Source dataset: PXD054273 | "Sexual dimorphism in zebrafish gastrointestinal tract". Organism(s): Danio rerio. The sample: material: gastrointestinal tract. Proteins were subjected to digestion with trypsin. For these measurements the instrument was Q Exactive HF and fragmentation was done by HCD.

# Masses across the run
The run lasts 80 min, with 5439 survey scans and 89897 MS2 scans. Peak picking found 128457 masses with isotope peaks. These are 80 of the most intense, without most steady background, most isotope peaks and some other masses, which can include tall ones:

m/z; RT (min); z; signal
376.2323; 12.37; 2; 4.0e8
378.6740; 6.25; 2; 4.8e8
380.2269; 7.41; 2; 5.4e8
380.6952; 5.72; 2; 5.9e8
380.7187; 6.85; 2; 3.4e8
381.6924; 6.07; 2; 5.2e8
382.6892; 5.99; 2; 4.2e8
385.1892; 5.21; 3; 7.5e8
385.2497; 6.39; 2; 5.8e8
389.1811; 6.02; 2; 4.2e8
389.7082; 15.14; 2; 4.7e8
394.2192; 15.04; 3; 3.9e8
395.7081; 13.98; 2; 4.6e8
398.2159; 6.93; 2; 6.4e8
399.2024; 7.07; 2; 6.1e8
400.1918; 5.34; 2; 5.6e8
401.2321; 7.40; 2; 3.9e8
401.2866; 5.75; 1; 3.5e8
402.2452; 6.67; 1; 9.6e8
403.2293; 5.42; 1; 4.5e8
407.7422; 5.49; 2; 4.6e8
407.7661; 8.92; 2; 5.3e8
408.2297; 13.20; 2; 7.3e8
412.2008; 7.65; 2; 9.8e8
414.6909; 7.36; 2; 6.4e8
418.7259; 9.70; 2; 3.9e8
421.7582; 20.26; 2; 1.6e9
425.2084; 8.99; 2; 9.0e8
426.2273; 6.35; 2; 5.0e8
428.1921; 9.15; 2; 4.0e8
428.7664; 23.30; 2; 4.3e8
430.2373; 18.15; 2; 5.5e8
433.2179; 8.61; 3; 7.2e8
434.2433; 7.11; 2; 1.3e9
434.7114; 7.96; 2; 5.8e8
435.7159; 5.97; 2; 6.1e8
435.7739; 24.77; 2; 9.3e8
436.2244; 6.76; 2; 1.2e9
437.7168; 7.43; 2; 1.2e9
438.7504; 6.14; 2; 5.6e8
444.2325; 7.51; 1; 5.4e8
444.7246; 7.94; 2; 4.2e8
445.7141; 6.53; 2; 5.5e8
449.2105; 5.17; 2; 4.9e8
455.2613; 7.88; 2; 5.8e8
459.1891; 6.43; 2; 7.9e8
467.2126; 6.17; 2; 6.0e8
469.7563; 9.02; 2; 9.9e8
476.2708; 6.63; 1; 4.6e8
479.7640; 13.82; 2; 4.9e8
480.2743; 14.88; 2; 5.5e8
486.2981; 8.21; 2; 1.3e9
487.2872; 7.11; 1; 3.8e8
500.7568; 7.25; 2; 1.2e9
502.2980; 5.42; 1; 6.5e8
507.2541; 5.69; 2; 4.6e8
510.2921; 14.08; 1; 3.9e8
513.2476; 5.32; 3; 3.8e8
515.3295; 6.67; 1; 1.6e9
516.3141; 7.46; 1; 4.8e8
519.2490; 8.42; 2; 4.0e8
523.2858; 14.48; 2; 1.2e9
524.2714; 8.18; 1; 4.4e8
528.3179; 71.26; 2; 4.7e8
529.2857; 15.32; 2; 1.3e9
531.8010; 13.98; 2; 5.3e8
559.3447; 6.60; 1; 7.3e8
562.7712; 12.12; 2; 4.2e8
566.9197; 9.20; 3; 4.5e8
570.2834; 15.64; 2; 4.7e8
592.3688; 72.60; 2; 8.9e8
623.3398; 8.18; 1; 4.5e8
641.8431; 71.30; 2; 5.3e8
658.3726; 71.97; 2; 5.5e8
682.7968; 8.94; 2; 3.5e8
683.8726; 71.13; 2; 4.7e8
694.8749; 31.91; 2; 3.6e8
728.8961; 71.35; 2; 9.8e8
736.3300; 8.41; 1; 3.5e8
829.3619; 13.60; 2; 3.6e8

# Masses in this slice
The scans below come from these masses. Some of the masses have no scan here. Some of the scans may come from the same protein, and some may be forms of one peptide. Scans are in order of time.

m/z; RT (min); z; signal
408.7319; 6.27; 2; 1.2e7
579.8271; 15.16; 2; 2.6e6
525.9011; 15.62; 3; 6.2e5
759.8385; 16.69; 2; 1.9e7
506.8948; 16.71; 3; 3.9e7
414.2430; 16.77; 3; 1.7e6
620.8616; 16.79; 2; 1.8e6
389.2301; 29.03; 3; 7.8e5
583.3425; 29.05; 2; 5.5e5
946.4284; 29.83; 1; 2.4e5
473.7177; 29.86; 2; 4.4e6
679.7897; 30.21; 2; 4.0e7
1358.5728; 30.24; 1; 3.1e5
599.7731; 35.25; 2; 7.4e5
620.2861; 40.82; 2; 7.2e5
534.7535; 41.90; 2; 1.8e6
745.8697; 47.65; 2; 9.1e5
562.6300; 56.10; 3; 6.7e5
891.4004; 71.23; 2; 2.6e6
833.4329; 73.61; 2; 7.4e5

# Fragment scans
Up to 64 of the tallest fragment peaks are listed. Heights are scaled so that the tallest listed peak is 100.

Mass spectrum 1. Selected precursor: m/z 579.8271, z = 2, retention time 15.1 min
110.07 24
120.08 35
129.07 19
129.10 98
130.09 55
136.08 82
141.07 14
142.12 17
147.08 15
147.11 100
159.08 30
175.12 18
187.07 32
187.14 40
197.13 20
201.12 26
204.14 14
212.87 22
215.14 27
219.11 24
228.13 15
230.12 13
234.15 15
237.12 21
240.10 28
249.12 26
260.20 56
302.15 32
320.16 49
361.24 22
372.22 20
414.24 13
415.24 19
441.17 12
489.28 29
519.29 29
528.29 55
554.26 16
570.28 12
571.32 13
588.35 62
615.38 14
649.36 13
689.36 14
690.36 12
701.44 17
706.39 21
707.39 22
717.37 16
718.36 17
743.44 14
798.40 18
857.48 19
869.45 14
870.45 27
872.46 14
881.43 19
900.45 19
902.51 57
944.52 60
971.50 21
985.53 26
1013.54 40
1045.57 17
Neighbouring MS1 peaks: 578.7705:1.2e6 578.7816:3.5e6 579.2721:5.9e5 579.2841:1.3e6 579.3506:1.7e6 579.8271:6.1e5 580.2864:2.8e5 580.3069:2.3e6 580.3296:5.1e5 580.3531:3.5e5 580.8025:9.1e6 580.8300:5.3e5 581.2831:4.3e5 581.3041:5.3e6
Sequence: LTSNQQNILK
Assignment confidence: very strong, 99%
Source protein: Transmembrane protein 33 (tmem33, Q803C2)
Fragment annotation:
ion	m/z
y(1)	147.11
y(2)	260.20
y(5)	615.38
y(6)	743.44
y(6)²⁺	372.22
y(7)	857.48
y(8)	944.52
y(9)	1045.57
b(2)	215.14
y(1)-H2O	129.10
y(1)-NH3	130.09
b(2)-H2O	197.13
a(2)	187.14
precursor-NH3²⁺	571.32

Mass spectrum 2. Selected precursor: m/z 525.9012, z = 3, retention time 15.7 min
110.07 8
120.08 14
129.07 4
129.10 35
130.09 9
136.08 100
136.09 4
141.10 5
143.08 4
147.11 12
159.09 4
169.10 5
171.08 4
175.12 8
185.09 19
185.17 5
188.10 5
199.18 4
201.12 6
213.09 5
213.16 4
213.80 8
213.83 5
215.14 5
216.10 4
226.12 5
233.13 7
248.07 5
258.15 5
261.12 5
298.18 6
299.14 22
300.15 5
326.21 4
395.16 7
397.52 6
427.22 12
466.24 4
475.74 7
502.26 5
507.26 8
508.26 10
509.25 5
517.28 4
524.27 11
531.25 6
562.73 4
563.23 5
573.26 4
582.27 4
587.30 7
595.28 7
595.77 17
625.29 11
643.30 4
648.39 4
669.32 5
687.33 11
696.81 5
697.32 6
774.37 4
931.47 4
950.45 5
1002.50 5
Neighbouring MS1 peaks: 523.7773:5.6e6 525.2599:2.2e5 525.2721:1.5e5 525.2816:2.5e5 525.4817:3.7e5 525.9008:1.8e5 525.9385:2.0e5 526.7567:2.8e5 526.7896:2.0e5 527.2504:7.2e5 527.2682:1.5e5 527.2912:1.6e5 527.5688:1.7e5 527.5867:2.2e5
Sequence: YYSC[+57.0215]AGGH[+57.0215]TFVEK
Assignment confidence: very weak, 35%
Source protein: Chitinase, acidic.3 isoform X1 (chia.3, A0AC58GPZ0), if the peptide is right
Fragment annotation:
ion	m/z
y(1)	147.11
y(8)	931.47
y(8)²⁺	466.24
y(9)	1002.50
y(11)²⁺	625.29
y(1)-H2O	129.10
y(1)-NH3	130.09
y(2)-H2O	258.15
y(10)-NH3²⁺	573.26
a(2)	299.14
imm. H	110.07
imm. F	120.08
imm. Y	136.08

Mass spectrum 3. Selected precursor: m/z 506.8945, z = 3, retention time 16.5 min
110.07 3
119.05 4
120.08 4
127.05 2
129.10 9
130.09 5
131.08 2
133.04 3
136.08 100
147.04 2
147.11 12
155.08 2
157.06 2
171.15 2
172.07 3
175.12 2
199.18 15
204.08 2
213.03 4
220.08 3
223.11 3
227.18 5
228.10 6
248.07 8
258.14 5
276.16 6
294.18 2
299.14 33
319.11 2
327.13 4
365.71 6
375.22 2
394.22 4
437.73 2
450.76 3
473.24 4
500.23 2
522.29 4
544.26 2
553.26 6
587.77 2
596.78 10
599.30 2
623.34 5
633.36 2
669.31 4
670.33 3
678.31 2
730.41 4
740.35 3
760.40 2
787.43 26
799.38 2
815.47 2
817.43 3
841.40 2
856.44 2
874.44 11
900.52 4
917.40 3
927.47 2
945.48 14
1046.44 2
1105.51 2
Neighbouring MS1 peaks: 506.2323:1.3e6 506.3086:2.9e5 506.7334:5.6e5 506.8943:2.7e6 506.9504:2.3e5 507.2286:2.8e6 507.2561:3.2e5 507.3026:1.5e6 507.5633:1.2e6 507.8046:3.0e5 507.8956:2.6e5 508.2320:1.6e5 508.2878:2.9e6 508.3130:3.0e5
Sequence: YYSC[+57.0215]AGGHTFVEK
Assignment confidence: very strong, 99%
Source protein: Chitinase, acidic.3 isoform X1 (chia.3, A0AC58GPZ0)
Fragment annotation:
ion	m/z
y(1)	147.11
y(2)	276.16
y(3)	375.22
y(4)	522.29
y(5)	623.34
y(6)	760.40
y(7)	817.43
y(8)	874.44
y(8)²⁺	437.73
y(9)	945.48
y(9)²⁺	473.24
y(10)	1105.51
y(10)²⁺	553.26
y(11)²⁺	596.78
y(12)²⁺	678.31
b(2)	327.13
y(1)-H2O	129.10
y(1)-NH3	130.09
y(2)-H2O	258.14
y(8)-H2O	856.44
y(9)-H2O	927.47
y(10)-H2O²⁺	544.26
y(11)-H2O²⁺	587.77
y(12)-H2O²⁺	669.31
a(2)	299.14
int. SC[+57.0215]-CO	220.08
int. SC[+57.0215]	248.07
int. SC[+57.0215]A	319.11
imm. H	110.07
imm. F	120.08
imm. C(cam)	133.04
imm. Y	136.08

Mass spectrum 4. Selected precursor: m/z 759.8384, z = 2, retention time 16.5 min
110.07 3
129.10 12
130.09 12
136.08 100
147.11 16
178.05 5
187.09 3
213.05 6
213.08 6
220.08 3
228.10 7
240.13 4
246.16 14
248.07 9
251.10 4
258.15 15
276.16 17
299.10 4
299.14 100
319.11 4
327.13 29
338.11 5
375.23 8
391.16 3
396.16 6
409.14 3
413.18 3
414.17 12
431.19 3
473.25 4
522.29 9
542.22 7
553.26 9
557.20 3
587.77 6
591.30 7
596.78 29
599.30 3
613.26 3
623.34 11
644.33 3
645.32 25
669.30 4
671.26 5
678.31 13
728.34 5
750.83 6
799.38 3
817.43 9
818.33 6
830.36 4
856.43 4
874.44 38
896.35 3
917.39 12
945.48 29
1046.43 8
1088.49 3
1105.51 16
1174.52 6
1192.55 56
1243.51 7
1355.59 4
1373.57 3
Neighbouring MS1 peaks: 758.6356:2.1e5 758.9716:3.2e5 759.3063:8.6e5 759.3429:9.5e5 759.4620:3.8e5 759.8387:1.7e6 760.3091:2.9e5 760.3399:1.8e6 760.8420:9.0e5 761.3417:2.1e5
The same neutral mass as scan 3, in a different charge state and at about the same time. Recurring here: scan 3's y(7), y(8), y(9), y(9)²⁺, y(10), y(10)²⁺, y(11)²⁺ and y(12)²⁺.
Sequence: YYSC[+57.0215]AGGHTFVEK
Assignment confidence: very strong, 99%
Source protein: Chitinase, acidic.3 isoform X1 (chia.3, A0AC58GPZ0)
Fragment annotation:
ion	m/z
y(1)	147.11
y(2)	276.16
y(3)	375.23
y(4)	522.29
y(5)	623.34
y(7)	817.43
y(8)	874.44
y(9)	945.48
y(9)²⁺	473.25
y(10)	1105.51
y(10)²⁺	553.26
y(11)	1192.55
y(11)²⁺	596.78
y(12)	1355.59
y(12)²⁺	678.31
b(2)	327.13
b(3)	414.17
b(8)	896.35
b(11)	1243.51
y(1)-H2O	129.10
y(1)-NH3	130.09
y(2)-H2O	258.15
y(8)-H2O	856.43
y(10)-NH3	1088.49
y(11)-H2O	1174.52
y(11)-H2O²⁺	587.77
y(12)-H2O²⁺	669.30
b(3)-H2O	396.16
b(11)-H2O²⁺	613.26
a(2)	299.14
precursor-H2O²⁺	750.83
int. SC[+57.0215]-CO	220.08
int. SC[+57.0215]	248.07
int. YS	251.10
int. SC[+57.0215]A	319.11
imm. H	110.07
imm. Y	136.08

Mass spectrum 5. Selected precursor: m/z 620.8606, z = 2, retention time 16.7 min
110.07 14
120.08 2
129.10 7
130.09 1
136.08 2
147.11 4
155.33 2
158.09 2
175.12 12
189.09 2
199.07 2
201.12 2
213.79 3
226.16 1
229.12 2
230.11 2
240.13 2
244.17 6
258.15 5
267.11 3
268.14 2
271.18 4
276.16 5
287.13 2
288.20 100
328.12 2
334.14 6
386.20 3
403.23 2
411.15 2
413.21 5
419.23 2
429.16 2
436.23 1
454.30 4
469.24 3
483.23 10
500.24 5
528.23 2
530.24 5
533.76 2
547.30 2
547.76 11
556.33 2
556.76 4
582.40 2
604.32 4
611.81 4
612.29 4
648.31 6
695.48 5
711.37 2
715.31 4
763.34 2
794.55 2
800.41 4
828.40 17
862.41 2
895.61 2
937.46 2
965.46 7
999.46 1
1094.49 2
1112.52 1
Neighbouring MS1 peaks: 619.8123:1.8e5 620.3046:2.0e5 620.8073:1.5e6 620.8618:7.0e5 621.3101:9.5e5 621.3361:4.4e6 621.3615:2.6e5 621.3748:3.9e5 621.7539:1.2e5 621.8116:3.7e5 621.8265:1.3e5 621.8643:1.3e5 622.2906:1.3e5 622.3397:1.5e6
Sequence: ESETVLKPLPK
Assignment confidence: strong, 90%
Source protein: Alanine--tRNA ligase (aars1, Q1LVL3)
Fragment annotation:
ion	m/z
y(1)	147.11
y(2)	244.17
y(4)	454.30
y(5)	582.40
y(6)	695.48
y(7)	794.55
y(8)	895.61
y(1)-H2O	129.10
y(1)-NH3	130.09
y(2)-H2O	226.16
b(2)-H2O	199.07
b(3)-H2O	328.12
b(4)-H2O	429.16
b(5)-H2O	528.23
a(2)	189.09

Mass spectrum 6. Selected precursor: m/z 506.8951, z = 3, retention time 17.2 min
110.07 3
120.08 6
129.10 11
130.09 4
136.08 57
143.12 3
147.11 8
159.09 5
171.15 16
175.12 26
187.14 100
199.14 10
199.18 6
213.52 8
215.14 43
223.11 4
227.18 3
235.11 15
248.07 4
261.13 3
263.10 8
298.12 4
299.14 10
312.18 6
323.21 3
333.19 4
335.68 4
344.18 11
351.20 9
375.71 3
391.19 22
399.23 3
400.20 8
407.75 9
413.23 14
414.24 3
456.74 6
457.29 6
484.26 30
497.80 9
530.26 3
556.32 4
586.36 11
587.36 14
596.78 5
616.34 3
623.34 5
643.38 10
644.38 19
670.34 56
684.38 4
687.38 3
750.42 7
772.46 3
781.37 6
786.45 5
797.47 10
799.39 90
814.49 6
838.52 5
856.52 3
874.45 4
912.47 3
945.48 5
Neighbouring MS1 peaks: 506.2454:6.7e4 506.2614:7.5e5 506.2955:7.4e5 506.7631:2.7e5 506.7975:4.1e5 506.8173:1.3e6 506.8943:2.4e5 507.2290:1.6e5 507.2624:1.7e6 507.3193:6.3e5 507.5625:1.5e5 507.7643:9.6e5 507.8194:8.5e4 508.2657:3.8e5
Same neutral mass as scan 4, at another charge. The peaks in common include that scan's y(1), y(5), y(8), y(9) and y(11)²⁺.
Sequence: YYSC[+57.0215]AGGHTFVEK
Assignment confidence: strong, 90%
Source protein: Chitinase, acidic.3 isoform X1 (chia.3, A0AC58GPZ0)
Fragment annotation:
ion	m/z
y(1)	147.11
y(5)	623.34
y(5)²⁺	312.18
y(8)	874.45
y(9)	945.48
y(11)²⁺	596.78
y(1)-H2O	129.10
y(1)-NH3	130.09
a(2)	299.14
imm. H	110.07
imm. F	120.08
imm. Y	136.08

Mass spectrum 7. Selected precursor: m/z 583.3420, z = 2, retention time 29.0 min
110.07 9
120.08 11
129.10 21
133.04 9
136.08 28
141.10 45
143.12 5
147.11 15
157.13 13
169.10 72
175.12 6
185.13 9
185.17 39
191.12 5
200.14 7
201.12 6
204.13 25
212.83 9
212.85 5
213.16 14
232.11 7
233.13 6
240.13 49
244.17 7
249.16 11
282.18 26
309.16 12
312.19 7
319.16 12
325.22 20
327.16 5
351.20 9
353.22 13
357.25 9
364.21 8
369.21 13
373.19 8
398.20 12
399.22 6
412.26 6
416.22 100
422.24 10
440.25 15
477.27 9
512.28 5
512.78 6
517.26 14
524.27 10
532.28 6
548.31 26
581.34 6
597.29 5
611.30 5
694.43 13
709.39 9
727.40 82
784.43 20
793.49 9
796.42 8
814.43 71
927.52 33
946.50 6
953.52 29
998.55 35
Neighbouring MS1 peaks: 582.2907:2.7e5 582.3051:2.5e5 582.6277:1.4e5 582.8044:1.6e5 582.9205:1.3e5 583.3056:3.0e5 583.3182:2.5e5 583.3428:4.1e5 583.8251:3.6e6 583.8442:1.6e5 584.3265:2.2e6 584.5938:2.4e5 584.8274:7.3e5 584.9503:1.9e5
Sequence: VIC[+57.0215]VLSHPIK
Assignment confidence: strong, 90%
Source protein: a variant or close relative of Rab GDP dissociation inhibitor (gdi2, Q7ZVL9)
Fragment annotation:
ion	m/z
y(1)	147.11
y(3)	357.25
y(5)	581.34
y(6)	694.43
y(7)	793.49
y(8)	953.52
y(8)²⁺	477.27
b(2)	213.16
b(3)	373.19
y(1)-H2O	129.10
a(2)	185.17
imm. H	110.07
imm. C(cam)	133.04

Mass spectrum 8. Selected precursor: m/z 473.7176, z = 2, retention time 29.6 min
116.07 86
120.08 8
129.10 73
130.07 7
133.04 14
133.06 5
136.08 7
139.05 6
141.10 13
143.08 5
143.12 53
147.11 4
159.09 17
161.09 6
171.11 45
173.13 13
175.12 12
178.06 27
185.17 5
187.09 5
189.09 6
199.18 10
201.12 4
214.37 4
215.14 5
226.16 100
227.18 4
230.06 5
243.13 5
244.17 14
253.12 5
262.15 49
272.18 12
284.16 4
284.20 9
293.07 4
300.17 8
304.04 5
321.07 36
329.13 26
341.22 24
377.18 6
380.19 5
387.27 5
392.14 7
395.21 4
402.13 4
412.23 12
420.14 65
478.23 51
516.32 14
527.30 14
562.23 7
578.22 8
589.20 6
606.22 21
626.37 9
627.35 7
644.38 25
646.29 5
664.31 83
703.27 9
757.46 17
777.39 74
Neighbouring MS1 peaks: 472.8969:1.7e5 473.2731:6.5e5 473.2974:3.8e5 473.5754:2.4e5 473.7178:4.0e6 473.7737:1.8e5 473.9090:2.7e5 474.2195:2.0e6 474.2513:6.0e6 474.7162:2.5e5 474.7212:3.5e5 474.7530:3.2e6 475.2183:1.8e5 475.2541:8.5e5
Sequence: C[+57.0215]C[+57.0215]VWPKP
Assignment confidence: very strong, 99%
Source protein: Chitinase, acidic.3 isoform X1 (chia.3, A0AC58GPZ0)
Fragment annotation:
ion	m/z
y(1)	116.07
y(2)	244.17
y(3)	341.22
y(4)	527.30
y(5)	626.37
b(2)	321.07
b(3)	420.14
b(4)	606.22
b(5)	703.27
y(2)-H2O	226.16
b(3)-H2O	402.13
a(1)	133.04
a(2)	293.07
a(3)	392.14
a(4)	578.22
int. WPK	412.23
imm. W	159.09

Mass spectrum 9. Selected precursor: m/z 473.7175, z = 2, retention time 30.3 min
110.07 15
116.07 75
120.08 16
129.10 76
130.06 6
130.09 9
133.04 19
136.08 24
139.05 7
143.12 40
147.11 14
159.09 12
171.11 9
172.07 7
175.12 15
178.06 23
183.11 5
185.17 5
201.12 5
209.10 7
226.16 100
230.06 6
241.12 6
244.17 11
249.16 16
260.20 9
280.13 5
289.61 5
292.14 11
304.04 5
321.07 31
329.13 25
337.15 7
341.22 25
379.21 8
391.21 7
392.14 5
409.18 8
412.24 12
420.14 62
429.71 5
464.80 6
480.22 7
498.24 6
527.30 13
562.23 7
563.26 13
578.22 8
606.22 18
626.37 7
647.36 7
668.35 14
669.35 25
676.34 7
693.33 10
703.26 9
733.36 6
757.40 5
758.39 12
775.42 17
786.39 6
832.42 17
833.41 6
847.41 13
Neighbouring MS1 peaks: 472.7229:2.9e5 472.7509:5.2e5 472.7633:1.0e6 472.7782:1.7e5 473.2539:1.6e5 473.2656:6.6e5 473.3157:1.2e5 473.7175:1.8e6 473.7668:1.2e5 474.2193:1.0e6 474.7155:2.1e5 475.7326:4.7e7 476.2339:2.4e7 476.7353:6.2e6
The same precursor as scan 8. The peaks in common include scan 8's b(3), b(4), b(5), y(1), y(2), y(3), y(4) and y(5).
Sequence: C[+57.0215]C[+57.0215]VWPKP
Assignment confidence: very strong, 99%
Source protein: Chitinase, acidic.3 isoform X1 (chia.3, A0AC58GPZ0)
Fragment annotation:
ion	m/z
y(1)	116.07
y(2)	244.17
y(3)	341.22
y(4)	527.30
y(5)	626.37
y(6)	786.39
b(2)	321.07
b(3)	420.14
b(4)	606.22
b(5)	703.26
y(2)-H2O	226.16
a(1)	133.04
a(3)	392.14
a(4)	578.22
int. WPK	412.24
imm. W	159.09

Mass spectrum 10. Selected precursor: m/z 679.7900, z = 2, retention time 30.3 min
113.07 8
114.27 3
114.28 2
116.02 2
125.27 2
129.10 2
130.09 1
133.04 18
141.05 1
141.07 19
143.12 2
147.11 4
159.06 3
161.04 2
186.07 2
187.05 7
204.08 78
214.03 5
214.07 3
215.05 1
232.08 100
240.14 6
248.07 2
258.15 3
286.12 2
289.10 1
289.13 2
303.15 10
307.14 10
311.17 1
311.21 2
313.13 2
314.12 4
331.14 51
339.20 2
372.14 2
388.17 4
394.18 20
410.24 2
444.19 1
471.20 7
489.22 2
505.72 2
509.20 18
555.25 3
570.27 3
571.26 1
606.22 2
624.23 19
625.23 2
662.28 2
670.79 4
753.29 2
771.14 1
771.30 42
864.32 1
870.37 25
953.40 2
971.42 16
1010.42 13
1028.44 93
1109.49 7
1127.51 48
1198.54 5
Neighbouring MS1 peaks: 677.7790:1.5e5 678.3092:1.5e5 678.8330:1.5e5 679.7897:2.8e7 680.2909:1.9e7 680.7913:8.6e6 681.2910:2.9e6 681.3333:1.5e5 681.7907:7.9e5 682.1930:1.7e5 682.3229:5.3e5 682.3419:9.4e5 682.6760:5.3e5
Sequence: C[+57.0215]AVGTVFDDSC[+57.0215]K
Assignment confidence: very strong, 99%
Source protein: Chitinase, acidic.3 isoform X1 (chia.3, A0AC58GPZ0)
Fragment annotation:
ion	m/z
y(1)	147.11
y(2)	307.14
y(3)	394.18
y(4)	509.20
y(5)	624.23
y(6)	771.30
y(7)	870.37
y(8)	971.42
y(9)	1028.44
y(10)	1127.51
y(11)	1198.54
b(2)	232.08
b(3)	331.14
b(4)	388.17
b(5)	489.22
y(1)-H2O	129.10
y(1)-NH3	130.09
y(2)-H2O	289.13
y(5)-H2O	606.22
y(6)-H2O	753.29
y(8)-H2O	953.40
y(9)-H2O	1010.42
y(9)-H2O²⁺	505.72
y(10)-H2O	1109.49
y(10)-H2O²⁺	555.25
b(2)-H2O	214.07
b(3)-H2O	313.13
b(5)-H2O	471.20
b(6)-H2O	570.27
a(1)	133.04
a(2)	204.08
a(3)	303.15
precursor-H2O²⁺	670.79
int. VGT-H2O	240.14
int. SC[+57.0215]	248.07
int. VGT	258.15

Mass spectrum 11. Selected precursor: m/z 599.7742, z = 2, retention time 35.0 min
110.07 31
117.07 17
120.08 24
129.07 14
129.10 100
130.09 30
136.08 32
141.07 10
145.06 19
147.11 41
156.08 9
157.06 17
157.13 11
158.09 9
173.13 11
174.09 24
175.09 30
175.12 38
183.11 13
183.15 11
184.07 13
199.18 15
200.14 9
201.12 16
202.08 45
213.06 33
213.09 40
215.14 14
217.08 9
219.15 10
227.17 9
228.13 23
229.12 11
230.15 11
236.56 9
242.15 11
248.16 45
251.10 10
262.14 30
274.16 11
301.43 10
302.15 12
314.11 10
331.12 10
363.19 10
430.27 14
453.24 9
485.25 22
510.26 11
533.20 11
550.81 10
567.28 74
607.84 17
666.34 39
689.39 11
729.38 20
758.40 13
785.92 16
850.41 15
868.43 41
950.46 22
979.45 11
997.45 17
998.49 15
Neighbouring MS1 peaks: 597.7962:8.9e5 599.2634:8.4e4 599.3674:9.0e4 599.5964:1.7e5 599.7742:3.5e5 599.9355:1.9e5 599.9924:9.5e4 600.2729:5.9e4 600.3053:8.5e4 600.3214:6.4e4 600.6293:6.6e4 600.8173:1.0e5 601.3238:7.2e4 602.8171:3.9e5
Sequence: NSEW[+15.9949]VGFDTK
Assignment confidence: strong, 90%
Source protein: Chitinase, acidic.3 isoform X1 (chia.3, A0AC58GPZ0)
Fragment annotation:
ion	m/z
y(1)	147.11
y(2)	248.16
y(3)	363.19
y(4)	510.26
y(5)	567.28
y(6)	666.34
y(7)	868.43
y(8)	997.45
b(2)	202.08
b(3)	331.12
b(4)	533.20
y(1)-H2O	129.10
y(1)-NH3	130.09
y(2)-H2O	230.15
y(7)-H2O	850.41
y(8)-H2O	979.45
b(2)-H2O	184.07
a(2)	174.09
imm. F	120.08

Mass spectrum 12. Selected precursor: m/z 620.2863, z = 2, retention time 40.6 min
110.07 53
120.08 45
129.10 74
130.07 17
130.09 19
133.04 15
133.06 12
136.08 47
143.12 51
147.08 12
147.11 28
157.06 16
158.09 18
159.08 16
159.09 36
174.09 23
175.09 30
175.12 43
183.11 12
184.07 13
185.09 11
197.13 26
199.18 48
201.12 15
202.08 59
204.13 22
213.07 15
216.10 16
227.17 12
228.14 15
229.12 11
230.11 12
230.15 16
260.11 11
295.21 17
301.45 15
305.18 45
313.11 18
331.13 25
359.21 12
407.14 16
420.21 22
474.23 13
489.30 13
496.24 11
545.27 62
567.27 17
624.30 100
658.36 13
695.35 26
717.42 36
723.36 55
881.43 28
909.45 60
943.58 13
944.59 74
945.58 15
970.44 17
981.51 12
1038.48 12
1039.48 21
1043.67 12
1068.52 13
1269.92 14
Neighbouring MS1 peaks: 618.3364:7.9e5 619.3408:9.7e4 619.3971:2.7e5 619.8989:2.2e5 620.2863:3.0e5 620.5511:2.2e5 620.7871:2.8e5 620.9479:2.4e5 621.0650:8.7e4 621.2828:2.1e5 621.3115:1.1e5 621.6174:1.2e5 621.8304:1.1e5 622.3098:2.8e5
Compared with scan 11, the neutral mass is about 41.02 Da heavier. Recurring here: scan 11's b(2), b(3) and y(1). Shifted by that mass: that scan's y(7) to 909.45, y(8) to 1038.48.
Sequence: NSEWVGFD[+57.0215]TK
Assignment confidence: weak, 55%
Source protein: Chitinase, acidic.3 isoform X1 (chia.3, A0AC58GPZ0), if the peptide is right
Fragment annotation:
ion	m/z
y(1)	147.11
y(3)	420.21
y(4)	567.27
y(5)	624.30
y(6)	723.36
y(7)	909.45
y(8)	1038.48
b(2)	202.08
b(3)	331.13
y(1)-H2O	129.10
y(1)-NH3	130.09
y(2)-H2O	230.15
b(2)-H2O	184.07
b(3)-H2O	313.11
a(2)	174.09
imm. F	120.08
imm. W	159.09

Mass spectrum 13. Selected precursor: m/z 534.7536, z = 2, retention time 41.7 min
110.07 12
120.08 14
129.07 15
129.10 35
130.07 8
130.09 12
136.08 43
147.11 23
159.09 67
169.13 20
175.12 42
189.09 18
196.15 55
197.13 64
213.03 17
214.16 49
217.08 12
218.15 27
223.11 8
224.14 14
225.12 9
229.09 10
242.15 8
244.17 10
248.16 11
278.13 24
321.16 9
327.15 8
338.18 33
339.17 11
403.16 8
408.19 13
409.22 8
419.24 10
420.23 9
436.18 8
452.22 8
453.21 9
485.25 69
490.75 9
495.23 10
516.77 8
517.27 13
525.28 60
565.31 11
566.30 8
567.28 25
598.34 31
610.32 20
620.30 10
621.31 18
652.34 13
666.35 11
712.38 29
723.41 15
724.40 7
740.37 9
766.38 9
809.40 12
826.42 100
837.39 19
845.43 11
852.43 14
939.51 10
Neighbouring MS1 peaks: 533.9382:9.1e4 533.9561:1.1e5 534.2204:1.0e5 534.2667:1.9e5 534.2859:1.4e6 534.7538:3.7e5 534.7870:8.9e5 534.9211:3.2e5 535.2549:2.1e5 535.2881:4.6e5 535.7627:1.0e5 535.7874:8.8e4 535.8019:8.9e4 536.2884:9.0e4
Compared with scan 11, the neutral mass is about 130.04 Da lighter. The peaks in common include that scan's y(1), y(2), y(5) and y(6). Shifted by that mass: that scan's b(4) to 403.16 (b(3) here).
Sequence: SEWVGFDTK
Assignment confidence: moderate, 75%
Source protein: Chitinase, acidic.3 isoform X1 (chia.3, A0AC58GPZ0), if the peptide is right
Fragment annotation:
ion	m/z
y(1)	147.11
y(2)	248.16
y(5)	567.28
y(6)	666.35
y(7)	852.43
b(2)	217.08
b(3)	403.16
y(1)-H2O	129.10
y(1)-NH3	130.09
a(2)	189.09
imm. F	120.08
imm. W	159.09

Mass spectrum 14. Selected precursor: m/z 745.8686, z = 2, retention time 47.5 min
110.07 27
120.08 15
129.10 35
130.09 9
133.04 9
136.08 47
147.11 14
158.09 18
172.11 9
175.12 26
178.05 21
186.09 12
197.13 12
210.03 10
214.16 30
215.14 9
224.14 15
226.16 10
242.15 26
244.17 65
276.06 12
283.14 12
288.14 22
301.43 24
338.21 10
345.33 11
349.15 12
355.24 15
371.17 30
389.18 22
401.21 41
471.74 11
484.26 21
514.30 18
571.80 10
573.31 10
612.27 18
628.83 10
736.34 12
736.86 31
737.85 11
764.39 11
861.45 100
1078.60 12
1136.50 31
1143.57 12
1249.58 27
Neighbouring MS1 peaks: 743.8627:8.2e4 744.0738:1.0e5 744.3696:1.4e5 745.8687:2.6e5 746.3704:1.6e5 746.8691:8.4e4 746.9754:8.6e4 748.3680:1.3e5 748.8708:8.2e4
Sequence: QLIC[+57.0215]DPSYIPER
Assignment confidence: very strong, 99%
Source protein: a variant or close relative of Rab GDP dissociation inhibitor (gdi2, Q7ZVL9)
Fragment annotation:
ion	m/z
y(1)	175.12
y(3)	401.21
y(4)	514.30
y(6)	764.39
y(7)	861.45
y(9)	1136.50
y(10)	1249.58
b(2)	242.15
b(3)	355.24
y(1)-NH3	158.09
b(2)-H2O	224.14
b(3)-NH3	338.21
b(5)-H2O	612.27
a(2)	214.16
precursor-H2O²⁺	736.86
imm. C(cam)	133.04
imm. Y	136.08

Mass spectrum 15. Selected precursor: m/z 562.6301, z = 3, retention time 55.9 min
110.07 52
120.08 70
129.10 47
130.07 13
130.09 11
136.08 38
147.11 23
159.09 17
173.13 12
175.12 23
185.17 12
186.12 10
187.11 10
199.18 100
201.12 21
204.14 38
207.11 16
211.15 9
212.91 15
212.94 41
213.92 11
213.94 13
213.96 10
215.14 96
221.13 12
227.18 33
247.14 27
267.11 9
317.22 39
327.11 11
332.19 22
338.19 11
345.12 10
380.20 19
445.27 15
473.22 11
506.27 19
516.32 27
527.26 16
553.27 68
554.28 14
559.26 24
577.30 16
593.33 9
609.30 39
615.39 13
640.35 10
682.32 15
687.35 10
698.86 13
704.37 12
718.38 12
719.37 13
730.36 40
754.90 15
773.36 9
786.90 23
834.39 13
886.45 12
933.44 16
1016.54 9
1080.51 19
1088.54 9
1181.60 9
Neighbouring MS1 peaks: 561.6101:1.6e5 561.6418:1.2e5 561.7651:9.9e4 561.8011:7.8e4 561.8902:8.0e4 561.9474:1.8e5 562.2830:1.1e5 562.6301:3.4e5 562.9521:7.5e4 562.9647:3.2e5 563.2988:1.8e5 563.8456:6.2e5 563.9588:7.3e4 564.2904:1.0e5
Sequence: ILLEHFVM[+15.9949]KPSC[+57.0215]PV
Assignment confidence: very strong, 99%
Source protein: Transmembrane protein 33 (tmem33, Q803C2)
Fragment annotation:
ion	m/z
y(2)	215.14
y(5)	559.26
y(6)	687.35
y(7)	834.39
y(8)	933.44
y(9)	1080.51
y(10)²⁺	609.30
y(12)²⁺	730.36
y(13)²⁺	786.90
b(2)	227.18
y(10)-CH4SO²⁺	577.30
y(13)-CH4SO²⁺	754.90
a(2)	199.18
int. PSC[+57.0215]-H2O	327.11
int. PSC[+57.0215]	345.12
int. LEH	380.20
int. KPSC[+57.0215]	473.22
int. LEHF	527.26
imm. H	110.07
imm. F	120.08

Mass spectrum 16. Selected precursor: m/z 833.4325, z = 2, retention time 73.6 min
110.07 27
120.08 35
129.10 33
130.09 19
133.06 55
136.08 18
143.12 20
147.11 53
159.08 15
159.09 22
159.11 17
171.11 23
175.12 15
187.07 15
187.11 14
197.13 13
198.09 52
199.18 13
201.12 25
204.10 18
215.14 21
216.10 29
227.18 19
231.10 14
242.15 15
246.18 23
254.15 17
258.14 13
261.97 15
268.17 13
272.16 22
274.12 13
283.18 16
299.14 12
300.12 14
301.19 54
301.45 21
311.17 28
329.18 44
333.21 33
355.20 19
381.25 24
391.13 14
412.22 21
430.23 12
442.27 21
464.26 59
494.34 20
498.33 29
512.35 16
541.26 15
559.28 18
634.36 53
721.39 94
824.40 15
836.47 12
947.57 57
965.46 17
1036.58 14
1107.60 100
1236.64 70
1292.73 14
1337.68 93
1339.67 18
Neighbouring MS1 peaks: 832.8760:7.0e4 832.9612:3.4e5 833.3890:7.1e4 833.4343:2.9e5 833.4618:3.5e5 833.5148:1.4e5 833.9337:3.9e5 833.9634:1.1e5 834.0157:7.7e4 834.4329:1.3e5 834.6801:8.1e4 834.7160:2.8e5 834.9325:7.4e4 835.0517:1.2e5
Sequence: GTGLTEC[+57.0215]ILSGIMSVK
Assignment confidence: very strong, 99%
Source protein: Rab GDP dissociation inhibitor (gdi2, Q7ZVL9)
Fragment annotation:
ion	m/z
y(1)	147.11
y(2)	246.18
y(3)	333.21
y(4)	464.26
y(6)	634.36
y(7)	721.39
y(9)	947.57
y(10)	1107.60
y(11)	1236.64
y(12)	1337.68
b(2)	159.08
b(3)	216.10
b(4)	329.18
b(5)	430.23
b(6)	559.28
y(1)-H2O	129.10
y(1)-NH3	130.09
b(3)-H2O	198.09
b(4)-H2O	311.17
b(5)-H2O	412.22
b(6)-H2O	541.26
a(4)	301.19
int. GL-CO	143.12
int. SV-CO	159.11
int. GL	171.11
int. SV	187.11
int. LT-H2O	197.13
int. IL-CO	199.18
int. LS	201.12
int. LT	215.14
int. IL	227.18
int. TE	231.10
int. TGL-H2O	254.15
int. LSG	258.14
int. TGL	272.16
int. C[+57.0215]I	274.12

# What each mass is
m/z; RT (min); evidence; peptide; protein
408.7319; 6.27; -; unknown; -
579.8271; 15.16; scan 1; LTSNQQNILK; tmem33
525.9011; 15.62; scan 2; YYSC[+57.0215]AGGH[+57.0215]TFVEK (only a guess); chia.3, if the peptide is right
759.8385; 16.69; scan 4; YYSC[+57.0215]AGGHTFVEK; chia.3
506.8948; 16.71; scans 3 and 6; YYSC[+57.0215]AGGHTFVEK; chia.3
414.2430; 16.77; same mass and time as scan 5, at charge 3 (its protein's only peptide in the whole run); ESETVLKPLPK; aars1 (rests on one peptide)
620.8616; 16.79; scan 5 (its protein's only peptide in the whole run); ESETVLKPLPK; aars1 (rests on one peptide)
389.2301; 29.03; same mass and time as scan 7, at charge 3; VIC[+57.0215]VLSHPIK; a variant or close relative of gdi2
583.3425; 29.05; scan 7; VIC[+57.0215]VLSHPIK; a variant or close relative of gdi2
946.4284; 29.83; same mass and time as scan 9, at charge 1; C[+57.0215]C[+57.0215]VWPKP; chia.3
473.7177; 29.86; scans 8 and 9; C[+57.0215]C[+57.0215]VWPKP; chia.3
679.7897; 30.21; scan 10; C[+57.0215]AVGTVFDDSC[+57.0215]K; chia.3
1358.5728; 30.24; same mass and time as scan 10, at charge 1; C[+57.0215]AVGTVFDDSC[+57.0215]K; chia.3
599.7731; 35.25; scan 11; NSEW[+15.9949]VGFDTK; chia.3
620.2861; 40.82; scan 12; NSEWVGFD[+57.0215]TK (uncertain); chia.3, if the peptide is right
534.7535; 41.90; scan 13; SEWVGFDTK (uncertain); chia.3, if the peptide is right
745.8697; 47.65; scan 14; QLIC[+57.0215]DPSYIPER; a variant or close relative of gdi2
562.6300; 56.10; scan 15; ILLEHFVM[+15.9949]KPSC[+57.0215]PV; tmem33
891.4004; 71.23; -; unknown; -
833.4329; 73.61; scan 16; GTGLTEC[+57.0215]ILSGIMSVK; gdi2

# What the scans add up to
- Scans 1 and 15: 2 peptides of Transmembrane protein 33 (tmem33, Q803C2). These scans cover residues 154-163 and 218-231 of its 252 residues.
- Scans 3, 4, 6, 8, 9, 10 and 11: 4 peptides of Chitinase, acidic.3 isoform X1 (chia.3, A0AC58GPZ0). These scans cover residues 328-337 and 440-471 of its 471 residues. Scans 2, 12 and 13 may belong here too.
- Scans 7, 14 and 16: 3 peptides of Rab GDP dissociation inhibitor (gdi2, Q7ZVL9) or of its close relatives.